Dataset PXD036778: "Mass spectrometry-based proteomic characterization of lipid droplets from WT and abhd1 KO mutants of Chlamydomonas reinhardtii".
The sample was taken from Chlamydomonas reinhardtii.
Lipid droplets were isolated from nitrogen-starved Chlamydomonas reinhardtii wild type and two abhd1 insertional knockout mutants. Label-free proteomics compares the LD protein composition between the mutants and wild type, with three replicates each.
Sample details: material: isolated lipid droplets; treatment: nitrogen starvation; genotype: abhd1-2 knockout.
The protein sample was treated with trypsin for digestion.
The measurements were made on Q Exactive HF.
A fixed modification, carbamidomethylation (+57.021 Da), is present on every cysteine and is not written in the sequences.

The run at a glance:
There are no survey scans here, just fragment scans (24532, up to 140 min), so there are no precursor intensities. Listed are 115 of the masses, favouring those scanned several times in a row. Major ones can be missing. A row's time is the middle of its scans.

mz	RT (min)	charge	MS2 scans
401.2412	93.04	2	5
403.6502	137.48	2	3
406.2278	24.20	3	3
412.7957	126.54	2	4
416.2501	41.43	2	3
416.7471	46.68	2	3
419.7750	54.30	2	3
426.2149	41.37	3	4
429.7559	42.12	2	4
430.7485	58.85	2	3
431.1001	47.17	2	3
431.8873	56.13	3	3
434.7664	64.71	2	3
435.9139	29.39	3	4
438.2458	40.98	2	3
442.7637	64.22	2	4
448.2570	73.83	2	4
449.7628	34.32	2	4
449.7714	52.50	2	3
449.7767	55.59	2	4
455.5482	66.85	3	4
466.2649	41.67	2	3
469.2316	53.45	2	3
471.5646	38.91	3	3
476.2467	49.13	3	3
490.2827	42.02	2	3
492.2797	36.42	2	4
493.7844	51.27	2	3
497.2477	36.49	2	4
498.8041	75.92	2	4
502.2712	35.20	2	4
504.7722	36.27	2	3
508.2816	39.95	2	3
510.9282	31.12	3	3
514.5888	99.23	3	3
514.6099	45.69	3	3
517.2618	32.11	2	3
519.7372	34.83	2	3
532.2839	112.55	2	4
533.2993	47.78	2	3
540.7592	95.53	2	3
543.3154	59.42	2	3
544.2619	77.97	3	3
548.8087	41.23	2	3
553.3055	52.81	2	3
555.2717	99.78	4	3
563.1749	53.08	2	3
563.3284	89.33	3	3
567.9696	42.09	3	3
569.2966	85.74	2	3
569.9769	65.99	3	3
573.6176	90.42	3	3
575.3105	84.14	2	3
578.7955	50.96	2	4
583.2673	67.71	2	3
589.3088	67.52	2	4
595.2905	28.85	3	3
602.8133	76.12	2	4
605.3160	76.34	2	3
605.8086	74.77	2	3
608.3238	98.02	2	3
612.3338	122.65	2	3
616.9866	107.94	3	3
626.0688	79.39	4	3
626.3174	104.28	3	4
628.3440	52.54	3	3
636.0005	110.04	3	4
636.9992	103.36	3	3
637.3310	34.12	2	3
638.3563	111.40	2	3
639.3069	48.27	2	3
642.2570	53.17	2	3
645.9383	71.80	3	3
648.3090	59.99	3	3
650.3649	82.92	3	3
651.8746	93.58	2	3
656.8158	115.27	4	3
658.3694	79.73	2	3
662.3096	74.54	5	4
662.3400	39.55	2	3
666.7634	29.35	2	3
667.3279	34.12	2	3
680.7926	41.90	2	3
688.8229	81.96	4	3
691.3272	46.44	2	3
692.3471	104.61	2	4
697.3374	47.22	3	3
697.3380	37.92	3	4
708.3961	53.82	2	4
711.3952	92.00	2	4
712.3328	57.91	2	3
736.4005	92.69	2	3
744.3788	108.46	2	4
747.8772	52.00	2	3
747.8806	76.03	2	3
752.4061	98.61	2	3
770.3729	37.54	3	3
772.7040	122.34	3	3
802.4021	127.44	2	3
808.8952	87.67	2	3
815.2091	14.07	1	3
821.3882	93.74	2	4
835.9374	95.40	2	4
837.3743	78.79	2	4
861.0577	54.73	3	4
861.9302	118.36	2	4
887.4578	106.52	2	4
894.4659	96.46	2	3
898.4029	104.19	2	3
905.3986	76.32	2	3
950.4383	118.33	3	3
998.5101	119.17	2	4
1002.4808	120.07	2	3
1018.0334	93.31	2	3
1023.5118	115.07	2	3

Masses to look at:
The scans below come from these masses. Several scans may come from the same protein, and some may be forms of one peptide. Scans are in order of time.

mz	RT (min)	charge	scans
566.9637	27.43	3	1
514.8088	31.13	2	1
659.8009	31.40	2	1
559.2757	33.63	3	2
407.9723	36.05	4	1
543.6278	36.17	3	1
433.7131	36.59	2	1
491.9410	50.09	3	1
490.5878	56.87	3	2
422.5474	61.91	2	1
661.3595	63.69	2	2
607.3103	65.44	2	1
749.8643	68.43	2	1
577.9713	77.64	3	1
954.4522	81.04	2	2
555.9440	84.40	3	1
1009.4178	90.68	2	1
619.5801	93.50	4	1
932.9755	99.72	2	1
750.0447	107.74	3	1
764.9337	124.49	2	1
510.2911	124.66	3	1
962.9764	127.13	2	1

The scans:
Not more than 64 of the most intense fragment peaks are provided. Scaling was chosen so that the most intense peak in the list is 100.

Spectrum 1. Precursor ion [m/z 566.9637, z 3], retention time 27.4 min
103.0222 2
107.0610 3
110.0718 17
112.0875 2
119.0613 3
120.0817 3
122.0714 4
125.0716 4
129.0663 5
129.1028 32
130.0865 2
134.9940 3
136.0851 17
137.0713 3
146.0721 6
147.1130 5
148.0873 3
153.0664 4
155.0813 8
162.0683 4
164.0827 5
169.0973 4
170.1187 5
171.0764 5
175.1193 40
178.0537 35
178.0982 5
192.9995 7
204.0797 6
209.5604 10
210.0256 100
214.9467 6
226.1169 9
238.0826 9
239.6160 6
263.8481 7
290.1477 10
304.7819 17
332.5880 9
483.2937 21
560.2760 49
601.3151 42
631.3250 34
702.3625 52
Peak annotations: 175.1193: y1, 290.1477: y2, 560.2760: y5, 631.3250: y6, 702.3625: y7, 483.2937: b5, 112.0875: immonium R-17
Call: KASPVPGATSTAAAAQDR
Confidence: highly likely, 90%
Protein: AMP deaminase (CHLRE_12g531700v5, A0A2K3D4U9)

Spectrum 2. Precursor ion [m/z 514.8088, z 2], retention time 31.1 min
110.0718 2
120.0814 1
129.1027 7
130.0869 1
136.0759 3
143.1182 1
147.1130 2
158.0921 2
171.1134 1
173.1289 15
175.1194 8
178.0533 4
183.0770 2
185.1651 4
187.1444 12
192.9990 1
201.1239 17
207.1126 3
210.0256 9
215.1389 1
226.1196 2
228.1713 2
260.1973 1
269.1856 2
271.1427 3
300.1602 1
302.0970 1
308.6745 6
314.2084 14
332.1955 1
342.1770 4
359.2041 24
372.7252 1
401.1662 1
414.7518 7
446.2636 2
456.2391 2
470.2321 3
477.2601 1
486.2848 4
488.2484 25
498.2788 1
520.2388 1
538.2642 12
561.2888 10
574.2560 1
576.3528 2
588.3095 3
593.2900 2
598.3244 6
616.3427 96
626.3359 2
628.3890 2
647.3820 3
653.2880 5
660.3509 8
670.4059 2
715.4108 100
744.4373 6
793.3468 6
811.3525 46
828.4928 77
Peak annotations: 175.1194: y1, 359.2041: y3, 488.2484: y4, 616.3427: y5, 308.6745: y5^2, 715.4108: y6, 828.4928: y7, 414.7518: y7^2, 201.1239: b2, 314.2084: b3, 158.0921: y1-17, 342.1770: y3-17, 470.2321: y4-18, 300.1602: y5-17^2, 173.1289: a2, 228.1713: internal-VK
Call: SLLVKEPSR
Confidence: almost certain, 99%
Protein: mitochondrial processing peptidase (CHLRE_12g523850v5, A8J5P7)

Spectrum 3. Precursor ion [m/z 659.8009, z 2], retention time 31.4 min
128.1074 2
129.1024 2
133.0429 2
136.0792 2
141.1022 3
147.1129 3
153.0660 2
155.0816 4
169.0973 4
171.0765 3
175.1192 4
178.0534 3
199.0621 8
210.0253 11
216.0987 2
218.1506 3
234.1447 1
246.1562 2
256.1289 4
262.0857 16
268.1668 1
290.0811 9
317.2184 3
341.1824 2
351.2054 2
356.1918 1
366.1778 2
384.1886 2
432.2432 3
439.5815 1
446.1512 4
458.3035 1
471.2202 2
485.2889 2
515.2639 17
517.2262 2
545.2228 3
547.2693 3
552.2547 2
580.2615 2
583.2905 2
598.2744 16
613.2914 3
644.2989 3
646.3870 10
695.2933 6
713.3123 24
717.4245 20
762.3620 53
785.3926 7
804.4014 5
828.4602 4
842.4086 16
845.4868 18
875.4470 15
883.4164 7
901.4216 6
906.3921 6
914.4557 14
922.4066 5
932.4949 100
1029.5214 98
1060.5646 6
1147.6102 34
Peak annotations: 147.1129: y1, 218.1506: y2, 317.2184: y3, 432.2432: y4, 547.2693: y5, 762.3620: y7, 875.4470: y8, 1029.5214: y10, 515.2639: y10^2, 290.0811: b2, 129.1024: y1-18, 914.4557: y9-18, 133.0429: a1, 262.0857: a2, 268.1668: internal-PGI, 446.1512: internal-TNDD
Call: CEPGITNDDVAK
Confidence: almost certain, 99%
Protein: Plasma membrane ATPase (PMA2, Q93Z22)

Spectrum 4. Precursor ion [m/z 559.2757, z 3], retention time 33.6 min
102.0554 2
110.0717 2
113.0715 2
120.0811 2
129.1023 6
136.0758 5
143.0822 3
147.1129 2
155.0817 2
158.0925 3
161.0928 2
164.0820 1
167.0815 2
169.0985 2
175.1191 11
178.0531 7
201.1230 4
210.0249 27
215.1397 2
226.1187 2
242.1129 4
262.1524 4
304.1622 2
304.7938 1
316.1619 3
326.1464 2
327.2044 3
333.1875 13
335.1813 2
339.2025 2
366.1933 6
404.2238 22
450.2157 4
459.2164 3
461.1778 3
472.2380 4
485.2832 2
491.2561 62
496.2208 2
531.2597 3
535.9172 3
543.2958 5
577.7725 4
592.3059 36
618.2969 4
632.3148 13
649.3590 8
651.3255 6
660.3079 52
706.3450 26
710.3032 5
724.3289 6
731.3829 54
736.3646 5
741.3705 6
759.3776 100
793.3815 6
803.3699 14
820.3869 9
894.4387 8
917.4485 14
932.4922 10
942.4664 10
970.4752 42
Peak annotations: 175.1191: y1, 262.1524: y2, 333.1875: y3, 404.2238: y4, 491.2561: y5, 592.3059: y6, 706.3450: y7, 820.3869: y8, 917.4485: y9, 459.2164: y9^2, 651.3255: y12^2, 531.2597: b4, 660.3079: b5, 759.3776: b6, 970.4752: b8, 158.0925: y1-17, 316.1619: y3-17, 803.3699: y8-17, 450.2157: y9-18^2, 741.3705: b6-18, 161.0928: a2, 632.3148: a5, 731.3829: a6, 143.0822: internal-AA, 326.1464: internal-PNN, 102.0554: immonium E
Call: TSWREVPNNTSAASR
Confidence: almost certain, 99%
Protein: Uncharacterized protein (CHLRE_16g657350v5, A8J8I4)

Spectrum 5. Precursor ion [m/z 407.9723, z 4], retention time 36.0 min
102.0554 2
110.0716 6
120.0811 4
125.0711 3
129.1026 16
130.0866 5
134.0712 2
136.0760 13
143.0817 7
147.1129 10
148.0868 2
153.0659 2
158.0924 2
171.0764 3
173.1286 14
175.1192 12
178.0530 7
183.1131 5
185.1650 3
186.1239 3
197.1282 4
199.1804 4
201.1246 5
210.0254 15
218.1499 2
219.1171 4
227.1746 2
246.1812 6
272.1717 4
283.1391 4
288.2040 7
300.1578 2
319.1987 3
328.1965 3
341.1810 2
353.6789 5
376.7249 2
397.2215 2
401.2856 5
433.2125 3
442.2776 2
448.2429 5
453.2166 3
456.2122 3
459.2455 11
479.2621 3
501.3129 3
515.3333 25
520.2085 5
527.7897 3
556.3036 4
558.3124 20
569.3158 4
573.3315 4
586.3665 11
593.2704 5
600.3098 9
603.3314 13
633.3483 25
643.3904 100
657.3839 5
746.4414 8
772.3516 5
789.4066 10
Peak annotations: 147.1129: y1, 218.1499: y2, 319.1987: y3, 448.2429: y4, 746.4414: y7, 520.2085: b5, 129.1026: y1-18, 130.0866: y1-17, 201.1246: y2-17, 183.1131: b2-64, 341.1810: b4-64, 456.2122: b5-64, 593.2704: b6-64, 433.2125: b8-18^2, 219.1171: a2, 102.0554: immonium E, 110.0716: immonium H
Call: M[Oxidation]VTGDHLLIGKETAK
Confidence: almost certain, 99%
Protein: Plasma membrane ATPase (PMA2, Q93Z22)

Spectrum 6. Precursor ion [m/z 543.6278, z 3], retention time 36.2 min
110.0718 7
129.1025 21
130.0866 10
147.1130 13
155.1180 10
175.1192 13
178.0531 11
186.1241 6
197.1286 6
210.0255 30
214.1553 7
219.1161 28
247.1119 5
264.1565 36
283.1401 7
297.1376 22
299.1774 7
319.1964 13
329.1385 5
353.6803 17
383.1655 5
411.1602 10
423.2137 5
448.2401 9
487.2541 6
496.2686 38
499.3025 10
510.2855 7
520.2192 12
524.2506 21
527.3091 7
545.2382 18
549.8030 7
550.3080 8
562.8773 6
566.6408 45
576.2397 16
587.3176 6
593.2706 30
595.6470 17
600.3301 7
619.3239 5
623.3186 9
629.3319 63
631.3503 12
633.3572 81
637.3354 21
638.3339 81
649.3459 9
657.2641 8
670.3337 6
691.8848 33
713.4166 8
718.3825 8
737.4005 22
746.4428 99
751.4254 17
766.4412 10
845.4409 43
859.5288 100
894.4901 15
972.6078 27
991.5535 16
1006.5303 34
The same neutral mass as scan 5, at another charge and at about the same time. Recurring here: that scan's y1, y3, y4 and y7.
Peak annotations: 147.1130: y1, 319.1964: y3, 448.2401: y4, 633.3572: y6, 746.4428: y7, 859.5288: y8, 972.6078: y9, 691.8848: y13^2, 247.1119: b2, 657.2641: b6, 329.1385: b6^2, 129.1025: y1-18, 130.0866: y1-17, 593.2706: b6-64, 219.1161: a2, 411.1602: internal-TGDH, 110.0718: immonium H
Call: M[Oxidation]VTGDHLLIGKETAK
Confidence: almost certain, 99%
Protein: Plasma membrane ATPase (PMA2, Q93Z22)

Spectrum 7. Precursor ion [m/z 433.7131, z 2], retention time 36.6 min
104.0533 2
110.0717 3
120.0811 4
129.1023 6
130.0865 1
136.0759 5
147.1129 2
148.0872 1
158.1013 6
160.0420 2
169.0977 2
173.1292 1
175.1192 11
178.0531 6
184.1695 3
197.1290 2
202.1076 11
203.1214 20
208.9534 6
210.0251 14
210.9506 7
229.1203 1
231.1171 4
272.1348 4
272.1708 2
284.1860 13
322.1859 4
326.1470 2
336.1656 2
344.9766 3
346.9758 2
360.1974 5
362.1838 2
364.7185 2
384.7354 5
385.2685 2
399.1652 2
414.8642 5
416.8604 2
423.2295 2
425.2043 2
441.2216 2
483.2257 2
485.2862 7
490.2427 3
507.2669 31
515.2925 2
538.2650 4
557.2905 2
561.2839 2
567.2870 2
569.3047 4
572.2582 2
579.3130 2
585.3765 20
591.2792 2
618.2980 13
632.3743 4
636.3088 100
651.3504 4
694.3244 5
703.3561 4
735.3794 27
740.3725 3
Peak annotations: 175.1192: y1, 360.1974: y3, 507.2669: y4, 636.3088: y5, 735.3794: y6, 231.1171: b2, 272.1348: y2-17, 490.2427: y4-17, 618.2980: y5-18, 203.1214: a2, 425.2043: precursor-17^2, 229.1203: internal-VE, 104.0533: immonium M, 120.0811: immonium F
Call: MVEFANR
Confidence: almost certain, 99%
Protein: Plasma membrane ATPase (PMA2, Q93Z22)

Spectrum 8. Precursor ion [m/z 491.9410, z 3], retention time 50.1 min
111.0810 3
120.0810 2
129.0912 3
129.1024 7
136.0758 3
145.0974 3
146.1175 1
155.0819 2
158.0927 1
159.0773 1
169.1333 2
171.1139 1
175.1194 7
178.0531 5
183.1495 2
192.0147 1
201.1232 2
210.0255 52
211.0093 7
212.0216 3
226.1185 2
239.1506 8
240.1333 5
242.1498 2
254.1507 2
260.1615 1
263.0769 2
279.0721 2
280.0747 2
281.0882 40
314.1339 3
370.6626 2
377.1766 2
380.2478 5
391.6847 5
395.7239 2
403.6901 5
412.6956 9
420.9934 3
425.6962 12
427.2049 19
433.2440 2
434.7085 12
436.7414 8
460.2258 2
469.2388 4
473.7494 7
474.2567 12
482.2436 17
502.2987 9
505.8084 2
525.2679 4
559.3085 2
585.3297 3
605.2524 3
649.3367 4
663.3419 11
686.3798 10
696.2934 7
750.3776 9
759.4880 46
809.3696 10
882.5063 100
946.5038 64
Peak annotations: 175.1194: y1, 502.2987: y4, 649.3367: y5, 750.3776: y6, 946.5038: y8, 473.7494: y8^2, 159.0773: b2, 158.0927: y1-17, 686.3798: y6-64, 882.5063: y8-64, 254.1507: b3-18
Call: ASIQKPVTM[Oxidation]VLDR
Confidence: almost certain, 99%
Protein: Plasma membrane ATPase (PMA2, Q93Z22)

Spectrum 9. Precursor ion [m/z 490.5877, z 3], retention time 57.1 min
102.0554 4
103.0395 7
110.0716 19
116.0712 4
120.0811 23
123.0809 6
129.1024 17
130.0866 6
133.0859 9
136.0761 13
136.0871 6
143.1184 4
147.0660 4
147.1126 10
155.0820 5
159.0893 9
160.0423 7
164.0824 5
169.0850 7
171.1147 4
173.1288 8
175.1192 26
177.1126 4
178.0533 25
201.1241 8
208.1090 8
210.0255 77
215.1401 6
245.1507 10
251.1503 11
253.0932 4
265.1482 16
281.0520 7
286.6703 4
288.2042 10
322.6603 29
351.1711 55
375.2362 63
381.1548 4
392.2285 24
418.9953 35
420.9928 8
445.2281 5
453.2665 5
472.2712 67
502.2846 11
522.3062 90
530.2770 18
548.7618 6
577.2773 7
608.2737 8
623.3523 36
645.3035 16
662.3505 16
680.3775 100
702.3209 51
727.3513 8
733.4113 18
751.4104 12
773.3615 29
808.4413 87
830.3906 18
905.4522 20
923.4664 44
Peak annotations: 175.1192: y1, 288.2042: y2, 375.2362: y3, 522.3062: y4, 623.3523: y5, 680.3775: y6, 751.4104: y7, 808.4413: y8, 923.4664: y9, 733.4113: y7-18, 905.4522: y9-18, 208.1090: b2-18, 392.2285: b4-18, 530.2770: b5-17, 265.1482: b5-18^2, 645.3035: b6-17, 322.6603: b6-18^2, 702.3209: b7-17, 351.1711: b7-18^2, 773.3615: b8-17, 830.3906: b9-17, 173.1288: internal-SL-28, 201.1241: internal-SL, 253.0932: internal-HD, 381.1548: internal-AHDG, 110.0716: immonium H, 120.0811: immonium F
Call: QPLAHDGAGTFSLR
Confidence: almost certain, 99%
Protein: Dolichyl-diphosphooligosaccharide--protein glycosyltransferase 48 kDa subunit (CHLRE_14g614100v5, A0A2K3CXI7)

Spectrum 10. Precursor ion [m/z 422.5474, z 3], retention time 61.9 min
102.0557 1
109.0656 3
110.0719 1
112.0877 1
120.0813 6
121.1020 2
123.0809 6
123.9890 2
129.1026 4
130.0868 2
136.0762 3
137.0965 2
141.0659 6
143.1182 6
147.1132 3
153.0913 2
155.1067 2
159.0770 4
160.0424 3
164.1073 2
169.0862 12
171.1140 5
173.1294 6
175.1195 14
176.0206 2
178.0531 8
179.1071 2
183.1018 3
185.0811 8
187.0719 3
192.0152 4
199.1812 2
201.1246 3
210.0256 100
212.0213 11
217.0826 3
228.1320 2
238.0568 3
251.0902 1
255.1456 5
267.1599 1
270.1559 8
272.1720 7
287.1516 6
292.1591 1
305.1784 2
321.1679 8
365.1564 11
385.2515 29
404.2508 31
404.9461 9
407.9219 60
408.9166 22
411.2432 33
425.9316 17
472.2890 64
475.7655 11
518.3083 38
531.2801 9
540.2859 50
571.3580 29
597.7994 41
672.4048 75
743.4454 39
Peak annotations: 175.1195: y1, 518.3083: y4, 411.2432: y6^2, 475.7655: y7^2, 540.2859: y8^2, 597.7994: y9^2, 187.0719: b2, 531.2801: y8-18^2, 159.0770: a2, 102.0557: immonium E, 112.0877: immonium R-17, 120.0813: immonium F
Call: ADEEFRPFVR
Confidence: almost certain, 99%
Protein: Protein RER1 (CHLRE_12g555350v5, A0A2K3D5V5)

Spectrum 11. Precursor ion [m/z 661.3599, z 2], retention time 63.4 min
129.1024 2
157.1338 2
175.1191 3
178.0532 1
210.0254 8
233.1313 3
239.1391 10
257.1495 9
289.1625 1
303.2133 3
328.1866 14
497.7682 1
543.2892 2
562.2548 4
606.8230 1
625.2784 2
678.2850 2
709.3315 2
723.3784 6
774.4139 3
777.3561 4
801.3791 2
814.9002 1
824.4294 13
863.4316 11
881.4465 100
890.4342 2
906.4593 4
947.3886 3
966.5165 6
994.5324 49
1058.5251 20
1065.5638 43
Peak annotations: 175.1191: y1, 303.2133: y2, 723.3784: y5, 824.4294: y6, 881.4465: y7, 994.5324: y8, 497.7682: y8^2, 1065.5638: y9, 257.1495: b2, 328.1866: b3, 543.2892: y4-17, 863.4316: y7-18, 239.1391: b2-18
Call: [Acetyl]-TIAIGTYQEKR
Confidence: almost certain, 99%
Protein: Photosystem II D2 protein (psbD, P06007)

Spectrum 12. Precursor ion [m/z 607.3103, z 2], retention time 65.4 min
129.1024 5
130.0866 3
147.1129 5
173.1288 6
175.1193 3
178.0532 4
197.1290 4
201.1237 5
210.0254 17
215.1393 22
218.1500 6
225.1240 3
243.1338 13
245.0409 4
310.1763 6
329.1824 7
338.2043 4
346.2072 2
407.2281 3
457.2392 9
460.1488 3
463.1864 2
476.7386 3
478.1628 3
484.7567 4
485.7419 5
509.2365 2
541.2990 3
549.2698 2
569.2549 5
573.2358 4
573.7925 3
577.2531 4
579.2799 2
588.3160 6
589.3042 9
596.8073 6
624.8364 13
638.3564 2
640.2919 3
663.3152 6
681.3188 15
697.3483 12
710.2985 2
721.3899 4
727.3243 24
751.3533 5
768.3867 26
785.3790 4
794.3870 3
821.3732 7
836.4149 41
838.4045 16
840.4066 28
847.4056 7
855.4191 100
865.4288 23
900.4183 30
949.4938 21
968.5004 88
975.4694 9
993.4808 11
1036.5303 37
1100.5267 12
Peak annotations: 147.1129: y1, 310.1763: y2, 638.3564: y5, 785.3790: y6, 900.4183: y7, 1100.5267: y9, 201.1237: b2, 129.1024: y1-18, 130.0866: y1-17, 721.3899: y6-64, 836.4149: y7-64, 949.4938: y8-64, 1036.5303: y9-64, 173.1288: a2
Call: LSIDM[Oxidation]NTIYK
Confidence: highly likely, 90%
Protein: Plasma membrane ATPase (PMA2, Q93Z22)

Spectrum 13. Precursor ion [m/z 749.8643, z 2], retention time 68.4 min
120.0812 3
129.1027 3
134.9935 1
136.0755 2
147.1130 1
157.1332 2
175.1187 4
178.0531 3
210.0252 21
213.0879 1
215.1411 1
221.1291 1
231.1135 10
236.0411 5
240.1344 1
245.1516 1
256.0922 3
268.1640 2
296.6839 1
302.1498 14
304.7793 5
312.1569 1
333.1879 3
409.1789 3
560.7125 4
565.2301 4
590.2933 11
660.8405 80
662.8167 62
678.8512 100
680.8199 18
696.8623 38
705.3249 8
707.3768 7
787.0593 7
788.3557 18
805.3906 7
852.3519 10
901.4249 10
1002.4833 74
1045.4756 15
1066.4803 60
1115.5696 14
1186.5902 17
Peak annotations: 175.1187: y1, 333.1879: y3, 590.2933: y5, 705.3249: y6, 852.3519: y7, 1066.4803: y9, 788.3557: y7-64, 1002.4833: y9-64, 1115.5696: y10-64, 231.1135: b2-18, 302.1498: b3-18, 221.1291: a2, 120.0812: immonium F
Call: FTAITLM[Oxidation]DQETGR
Confidence: almost certain, 99%
Protein: Plasma membrane ATPase (PMA2, Q93Z22)

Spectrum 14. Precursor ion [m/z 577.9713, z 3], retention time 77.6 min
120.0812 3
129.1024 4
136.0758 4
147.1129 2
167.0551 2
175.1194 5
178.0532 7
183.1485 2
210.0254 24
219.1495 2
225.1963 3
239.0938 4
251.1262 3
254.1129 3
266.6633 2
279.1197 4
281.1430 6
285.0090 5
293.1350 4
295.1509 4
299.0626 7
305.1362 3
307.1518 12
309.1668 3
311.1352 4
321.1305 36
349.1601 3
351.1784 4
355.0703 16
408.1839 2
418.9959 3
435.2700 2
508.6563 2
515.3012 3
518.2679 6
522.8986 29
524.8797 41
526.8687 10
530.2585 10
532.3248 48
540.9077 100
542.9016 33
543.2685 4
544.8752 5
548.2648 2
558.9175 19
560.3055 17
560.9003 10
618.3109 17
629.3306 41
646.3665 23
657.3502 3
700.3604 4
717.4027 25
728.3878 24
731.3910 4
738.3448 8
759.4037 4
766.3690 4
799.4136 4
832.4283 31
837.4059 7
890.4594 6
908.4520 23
Peak annotations: 175.1194: y1, 435.2700: y3, 532.3248: y4, 266.6633: y4^2, 646.3665: y5, 717.4027: y6, 832.4283: y7, 530.2585: b6, 629.3306: b7, 728.3878: b8, 515.3012: y4-17, 120.0812: immonium F
Call: GSAAKDVVATDANPFLR
Confidence: almost certain, 99%
Protein: mitochondrial processing peptidase (CHLRE_12g523850v5, A8J5P7)

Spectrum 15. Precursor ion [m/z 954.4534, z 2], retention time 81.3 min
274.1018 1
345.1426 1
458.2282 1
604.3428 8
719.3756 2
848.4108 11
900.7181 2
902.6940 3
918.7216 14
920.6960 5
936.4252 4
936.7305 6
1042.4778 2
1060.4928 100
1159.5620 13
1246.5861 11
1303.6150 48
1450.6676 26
Peak annotations: 604.3428: y6, 719.3756: y7, 1159.5620: y11, 1246.5861: y12, 1303.6150: y13, 1450.6676: y14, 458.2282: b5, 848.4108: b9, 1060.4928: b11, 1042.4778: b11-18, 274.1018: internal-ASD, 345.1426: internal-ASDA
Call: LASDAFGSVPDEDAATSVR
Confidence: highly likely, 90%
Protein: mitochondrial processing peptidase (CHLRE_12g523850v5, A8J5P7)

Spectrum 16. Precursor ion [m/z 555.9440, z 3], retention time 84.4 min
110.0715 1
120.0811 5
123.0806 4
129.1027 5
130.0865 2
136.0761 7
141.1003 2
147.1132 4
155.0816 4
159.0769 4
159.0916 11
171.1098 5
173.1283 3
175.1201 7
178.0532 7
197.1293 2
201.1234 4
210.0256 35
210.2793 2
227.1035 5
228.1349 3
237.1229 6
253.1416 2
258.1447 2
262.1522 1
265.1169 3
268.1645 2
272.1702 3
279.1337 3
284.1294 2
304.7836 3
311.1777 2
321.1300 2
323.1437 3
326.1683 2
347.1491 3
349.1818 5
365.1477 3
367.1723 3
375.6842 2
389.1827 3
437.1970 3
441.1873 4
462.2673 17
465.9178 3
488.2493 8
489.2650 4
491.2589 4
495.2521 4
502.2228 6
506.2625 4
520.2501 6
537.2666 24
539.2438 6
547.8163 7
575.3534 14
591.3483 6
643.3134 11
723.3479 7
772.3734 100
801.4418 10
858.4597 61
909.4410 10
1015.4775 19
Peak annotations: 175.1201: y1, 262.1522: y2, 349.1818: y3, 462.2673: y4, 575.3534: y5, 801.4418: y7, 858.4597: y8, 171.1098: b2, 643.3134: b6-18, 136.0761: immonium Y
Call: IGTPEYM[Oxidation]GPELISSR
Confidence: almost certain, 99%
Protein: Uncharacterized protein (CHLRE_16g657350v5, A8J8I4)

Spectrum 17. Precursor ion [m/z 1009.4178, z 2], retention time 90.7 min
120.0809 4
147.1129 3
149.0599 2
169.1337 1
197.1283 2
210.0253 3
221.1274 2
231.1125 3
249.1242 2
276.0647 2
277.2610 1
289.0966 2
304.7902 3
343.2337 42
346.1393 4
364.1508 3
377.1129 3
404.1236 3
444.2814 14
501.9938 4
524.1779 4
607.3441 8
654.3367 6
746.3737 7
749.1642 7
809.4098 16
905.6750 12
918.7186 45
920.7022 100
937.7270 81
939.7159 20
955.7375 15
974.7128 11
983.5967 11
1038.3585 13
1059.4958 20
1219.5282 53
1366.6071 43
Peak annotations: 147.1129: y1, 343.2337: y3, 444.2814: y4, 607.3441: y5, 809.4098: y7, 1059.4958: y9, 1219.5282: y10, 1366.6071: y11, 249.1242: b2, 364.1508: b3, 524.1779: b4, 231.1125: b2-18, 346.1393: b3-18, 221.1274: a2, 377.1129: internal-TDC, 404.1236: internal-DCQ, 120.0809: immonium F
Call: FTDCQFCSYSDYTPVK
Confidence: almost certain, 99%
Protein: Plasma membrane ATPase (PMA2, Q93Z22)

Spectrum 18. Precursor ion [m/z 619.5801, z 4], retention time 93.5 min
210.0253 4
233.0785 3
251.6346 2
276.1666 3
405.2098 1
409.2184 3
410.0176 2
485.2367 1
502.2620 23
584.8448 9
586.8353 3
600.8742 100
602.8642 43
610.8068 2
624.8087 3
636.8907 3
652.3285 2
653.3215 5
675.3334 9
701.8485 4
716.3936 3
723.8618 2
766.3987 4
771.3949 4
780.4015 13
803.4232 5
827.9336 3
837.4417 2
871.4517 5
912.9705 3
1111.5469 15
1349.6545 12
Peak annotations: 276.1666: y2, 405.2098: y3, 502.2620: y4, 251.6346: y4^2, 716.3936: y6, 803.4232: y7, 1111.5469: b10, 624.8087: b11^2, 1349.6545: b12, 675.3334: b12^2, 723.8618: b13^2, 780.4015: b14^2, 485.2367: y4-17, 771.3949: b14-18^2, 827.9336: b15-18^2, 871.4517: b16-18^2
Call: FSNPRPSPIDHTPLLSTLPETR
Confidence: highly likely, 90%
Protein: mitochondrial processing peptidase (CHLRE_12g523850v5, A8J5P7)

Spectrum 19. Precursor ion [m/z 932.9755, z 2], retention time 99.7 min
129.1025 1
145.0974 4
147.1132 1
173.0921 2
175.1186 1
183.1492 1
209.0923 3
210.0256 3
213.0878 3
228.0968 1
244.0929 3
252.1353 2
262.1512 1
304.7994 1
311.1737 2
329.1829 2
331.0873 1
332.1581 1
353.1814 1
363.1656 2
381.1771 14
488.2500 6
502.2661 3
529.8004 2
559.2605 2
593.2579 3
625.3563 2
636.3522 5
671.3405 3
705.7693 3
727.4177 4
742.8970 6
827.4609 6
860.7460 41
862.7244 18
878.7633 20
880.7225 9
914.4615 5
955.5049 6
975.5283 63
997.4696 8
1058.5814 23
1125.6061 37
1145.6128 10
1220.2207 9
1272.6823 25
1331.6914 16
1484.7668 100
Peak annotations: 147.1132: y1, 625.3563: y5, 827.4609: y7, 955.5049: y8, 1125.6061: y10, 1272.6823: y11, 1484.7668: y13, 742.8970: y13^2, 209.0923: b2, 381.1771: b4, 593.2579: b6, 129.1025: y1-18, 363.1656: b4-18, 252.1353: a3, 353.1814: a4, 145.0974: internal-AT-28, 173.0921: internal-AT, 213.0878: internal-PD
Call: [Gln->pyro-Glu]-QPATPDFGLQTTHEVIK
Confidence: almost certain, 99%
Protein: Uncharacterized protein (CHLRE_16g657350v5, A8J8I4)

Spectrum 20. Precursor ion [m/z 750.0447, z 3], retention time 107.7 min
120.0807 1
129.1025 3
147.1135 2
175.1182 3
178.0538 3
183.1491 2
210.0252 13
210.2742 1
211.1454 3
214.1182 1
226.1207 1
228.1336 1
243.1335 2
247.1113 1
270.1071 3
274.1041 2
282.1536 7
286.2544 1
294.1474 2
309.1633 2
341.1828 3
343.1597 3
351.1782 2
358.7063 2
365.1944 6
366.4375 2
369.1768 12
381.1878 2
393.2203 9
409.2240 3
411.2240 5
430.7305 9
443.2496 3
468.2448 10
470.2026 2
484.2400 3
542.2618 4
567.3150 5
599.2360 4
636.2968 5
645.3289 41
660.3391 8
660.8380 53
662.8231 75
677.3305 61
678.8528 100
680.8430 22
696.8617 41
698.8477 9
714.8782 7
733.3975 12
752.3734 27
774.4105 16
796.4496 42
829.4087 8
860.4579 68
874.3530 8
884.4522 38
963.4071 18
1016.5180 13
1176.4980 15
Peak annotations: 147.1135: y1, 294.1474: y2, 393.2203: y3, 860.4579: y8, 430.7305: y8^2, 274.1041: b3, 963.4071: b9, 1176.4980: b11, 129.1025: y1-18, 369.1768: b4-18, 874.3530: b8-18
Call: DGTLQTM[Oxidation]EAVNLVPGDVVVM[Oxidation]K
Confidence: more likely than not, 75%
Alternative assignments: none of these [less likely, 25%]
Protein: Plasma membrane ATPase (PMA2, Q93Z22), if the peptide is right

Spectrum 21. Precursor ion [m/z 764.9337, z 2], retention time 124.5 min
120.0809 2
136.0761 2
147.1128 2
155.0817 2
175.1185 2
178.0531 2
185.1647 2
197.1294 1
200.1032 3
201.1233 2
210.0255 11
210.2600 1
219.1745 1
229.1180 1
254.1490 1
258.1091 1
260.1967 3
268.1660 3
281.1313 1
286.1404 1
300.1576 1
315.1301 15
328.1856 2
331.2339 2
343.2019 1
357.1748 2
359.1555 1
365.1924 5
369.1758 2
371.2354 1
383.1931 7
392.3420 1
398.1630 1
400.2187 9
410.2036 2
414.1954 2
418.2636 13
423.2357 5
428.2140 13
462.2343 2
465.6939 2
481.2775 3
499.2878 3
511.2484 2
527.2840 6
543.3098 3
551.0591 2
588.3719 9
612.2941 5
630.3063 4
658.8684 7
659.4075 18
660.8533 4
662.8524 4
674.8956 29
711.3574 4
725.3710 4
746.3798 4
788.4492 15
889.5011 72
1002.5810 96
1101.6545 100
Peak annotations: 147.1128: y1, 260.1967: y2, 331.2339: y3, 418.2636: y4, 588.3719: y6, 659.4075: y7, 788.4492: y8, 889.5011: y9, 1002.5810: y10, 1101.6545: y11, 200.1032: b3, 315.1301: b4, 428.2140: b5, 527.2840: b6, 410.2036: b5-18, 400.2187: a5, 499.2878: a6, 201.1233: internal-LS, 229.1180: internal-DI, 258.1091: internal-AAD, 300.1576: internal-ADI, 328.1856: internal-DIV, 359.1555: internal-TEAG
Call: GAADIVLTEAGLSAIK
Confidence: almost certain, 99%
Protein: Plasma membrane ATPase (PMA2, Q93Z22)

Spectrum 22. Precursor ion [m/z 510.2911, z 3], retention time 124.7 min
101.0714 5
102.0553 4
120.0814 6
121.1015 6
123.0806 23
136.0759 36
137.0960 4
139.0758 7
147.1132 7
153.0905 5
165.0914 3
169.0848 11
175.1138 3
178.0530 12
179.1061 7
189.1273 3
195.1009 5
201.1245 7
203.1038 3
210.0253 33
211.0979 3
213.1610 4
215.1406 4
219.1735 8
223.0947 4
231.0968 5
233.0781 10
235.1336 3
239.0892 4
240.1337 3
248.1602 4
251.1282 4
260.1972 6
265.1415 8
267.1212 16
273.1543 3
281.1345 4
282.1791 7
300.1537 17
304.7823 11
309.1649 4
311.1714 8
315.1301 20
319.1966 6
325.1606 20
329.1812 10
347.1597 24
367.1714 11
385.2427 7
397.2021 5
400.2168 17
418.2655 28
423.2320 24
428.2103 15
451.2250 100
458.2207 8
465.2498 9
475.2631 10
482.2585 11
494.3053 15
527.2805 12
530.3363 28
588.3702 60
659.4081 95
Same neutral mass as scan 21, in a different charge state and at about the same time. The peaks in common include that scan's b4, b5, b6, y1, y2, y4, y6 and y7.
Peak annotations: 147.1132: y1, 260.1972: y2, 418.2655: y4, 588.3702: y6, 659.4081: y7, 315.1301: b4, 428.2103: b5, 527.2805: b6, 201.1245: y4-17^2, 101.0714: a2, 400.2168: a5, 300.1537: internal-ADI, 329.1812: internal-AGLS, 385.2427: internal-LSAI, 102.0553: immonium E
Call: GAADIVLTEAGLSAIK
Confidence: almost certain, 99%
Protein: Plasma membrane ATPase (PMA2, Q93Z22)

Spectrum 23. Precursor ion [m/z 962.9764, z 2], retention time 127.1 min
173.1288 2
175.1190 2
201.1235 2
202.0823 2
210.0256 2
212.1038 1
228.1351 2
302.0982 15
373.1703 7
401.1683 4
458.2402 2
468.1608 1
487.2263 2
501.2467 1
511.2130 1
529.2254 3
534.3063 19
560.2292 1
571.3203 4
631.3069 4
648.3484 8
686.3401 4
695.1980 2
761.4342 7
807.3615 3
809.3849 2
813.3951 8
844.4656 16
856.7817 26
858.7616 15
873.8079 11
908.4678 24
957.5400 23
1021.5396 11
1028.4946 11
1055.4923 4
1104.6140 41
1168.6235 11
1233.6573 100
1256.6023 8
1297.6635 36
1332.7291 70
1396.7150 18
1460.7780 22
Peak annotations: 175.1190: y1, 534.3063: y4, 648.3484: y5, 761.4342: y6, 908.4678: y7, 1021.5396: y8, 1168.6235: y9, 1297.6635: y10, 1396.7150: y11, 302.0982: b3, 401.1683: b4, 529.2254: b5, 844.4656: y7-64, 1233.6573: y10-64, 1332.7291: y11-64, 511.2130: b5-18, 373.1703: a4
Call: ADDVQVEFIM[Oxidation]LNPYVR
Confidence: almost certain, 99%
Protein: Dolichyl-diphosphooligosaccharide--protein glycosyltransferase 48 kDa subunit (CHLRE_14g614100v5, A0A2K3CXI7)

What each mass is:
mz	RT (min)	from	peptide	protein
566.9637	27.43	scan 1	KASPVPGATSTAAAAQDR	AMP deaminase (A0A2K3D4U9)
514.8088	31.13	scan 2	SLLVKEPSR	mitochondrial processing peptidase (A8J5P7)
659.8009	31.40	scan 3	CEPGITNDDVAK	PMA2
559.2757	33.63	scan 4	TSWREVPNNTSAASR	Uncharacterized protein (A8J8I4)
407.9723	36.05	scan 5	M[Oxidation]VTGDHLLIGKETAK	PMA2
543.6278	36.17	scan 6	M[Oxidation]VTGDHLLIGKETAK	PMA2
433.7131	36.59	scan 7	MVEFANR	PMA2
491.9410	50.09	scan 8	ASIQKPVTM[Oxidation]VLDR	PMA2
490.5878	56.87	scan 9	QPLAHDGAGTFSLR	Dolichyl-diphosphooligosaccharide--protein glycosyltransferase 48 kDa subunit (A0A2K3CXI7)
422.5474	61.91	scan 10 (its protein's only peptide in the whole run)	ADEEFRPFVR	Protein RER1 (A0A2K3D5V5) (rests on one peptide)
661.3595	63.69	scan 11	[Acetyl]-TIAIGTYQEKR	psbD
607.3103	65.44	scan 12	LSIDM[Oxidation]NTIYK	PMA2
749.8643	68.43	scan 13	FTAITLM[Oxidation]DQETGR	PMA2
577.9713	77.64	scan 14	GSAAKDVVATDANPFLR	mitochondrial processing peptidase (A8J5P7)
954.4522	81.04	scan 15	LASDAFGSVPDEDAATSVR	mitochondrial processing peptidase (A8J5P7)
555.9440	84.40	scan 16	IGTPEYM[Oxidation]GPELISSR	Uncharacterized protein (A8J8I4)
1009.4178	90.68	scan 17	FTDCQFCSYSDYTPVK	PMA2
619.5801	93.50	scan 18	FSNPRPSPIDHTPLLSTLPETR	mitochondrial processing peptidase (A8J5P7)
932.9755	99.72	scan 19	[Gln->pyro-Glu]-QPATPDFGLQTTHEVIK	Uncharacterized protein (A8J8I4)
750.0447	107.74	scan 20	DGTLQTM[Oxidation]EAVNLVPGDVVVM[Oxidation]K (uncertain)	PMA2, if the peptide is right
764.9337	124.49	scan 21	GAADIVLTEAGLSAIK	PMA2
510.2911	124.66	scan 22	GAADIVLTEAGLSAIK	PMA2
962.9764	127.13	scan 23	ADDVQVEFIM[Oxidation]LNPYVR	Dolichyl-diphosphooligosaccharide--protein glycosyltransferase 48 kDa subunit (A0A2K3CXI7)

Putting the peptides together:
- Scans 2, 14, 15 and 18: 4 peptides of mitochondrial processing peptidase (CHLRE_12g523850v5, A8J5P7). These scans cover residues 22-60 and 257-284 of its 495 residues.
- Scans 3, 5, 6, 7, 8, 12, 13, 17, 21 and 22: 8 peptides of Plasma membrane ATPase (PMA2, Q93Z22). These scans cover residues 357-378, 424-436, 466-472, 525-539, 633-648, 896-911 and 1010-1022 of its 1081 residues. Scan 20 may belong here too.
- Scans 4, 16 and 19: 3 peptides of Uncharacterized protein (CHLRE_16g657350v5, A8J8I4). These scans cover residues 35-51, 217-231 and 281-295 of its 416 residues.
- Scans 9 and 23: 2 peptides of Dolichyl-diphosphooligosaccharide--protein glycosyltransferase 48 kDa subunit (CHLRE_14g614100v5, A0A2K3CXI7). These scans cover residues 323-352 of its 424 residues.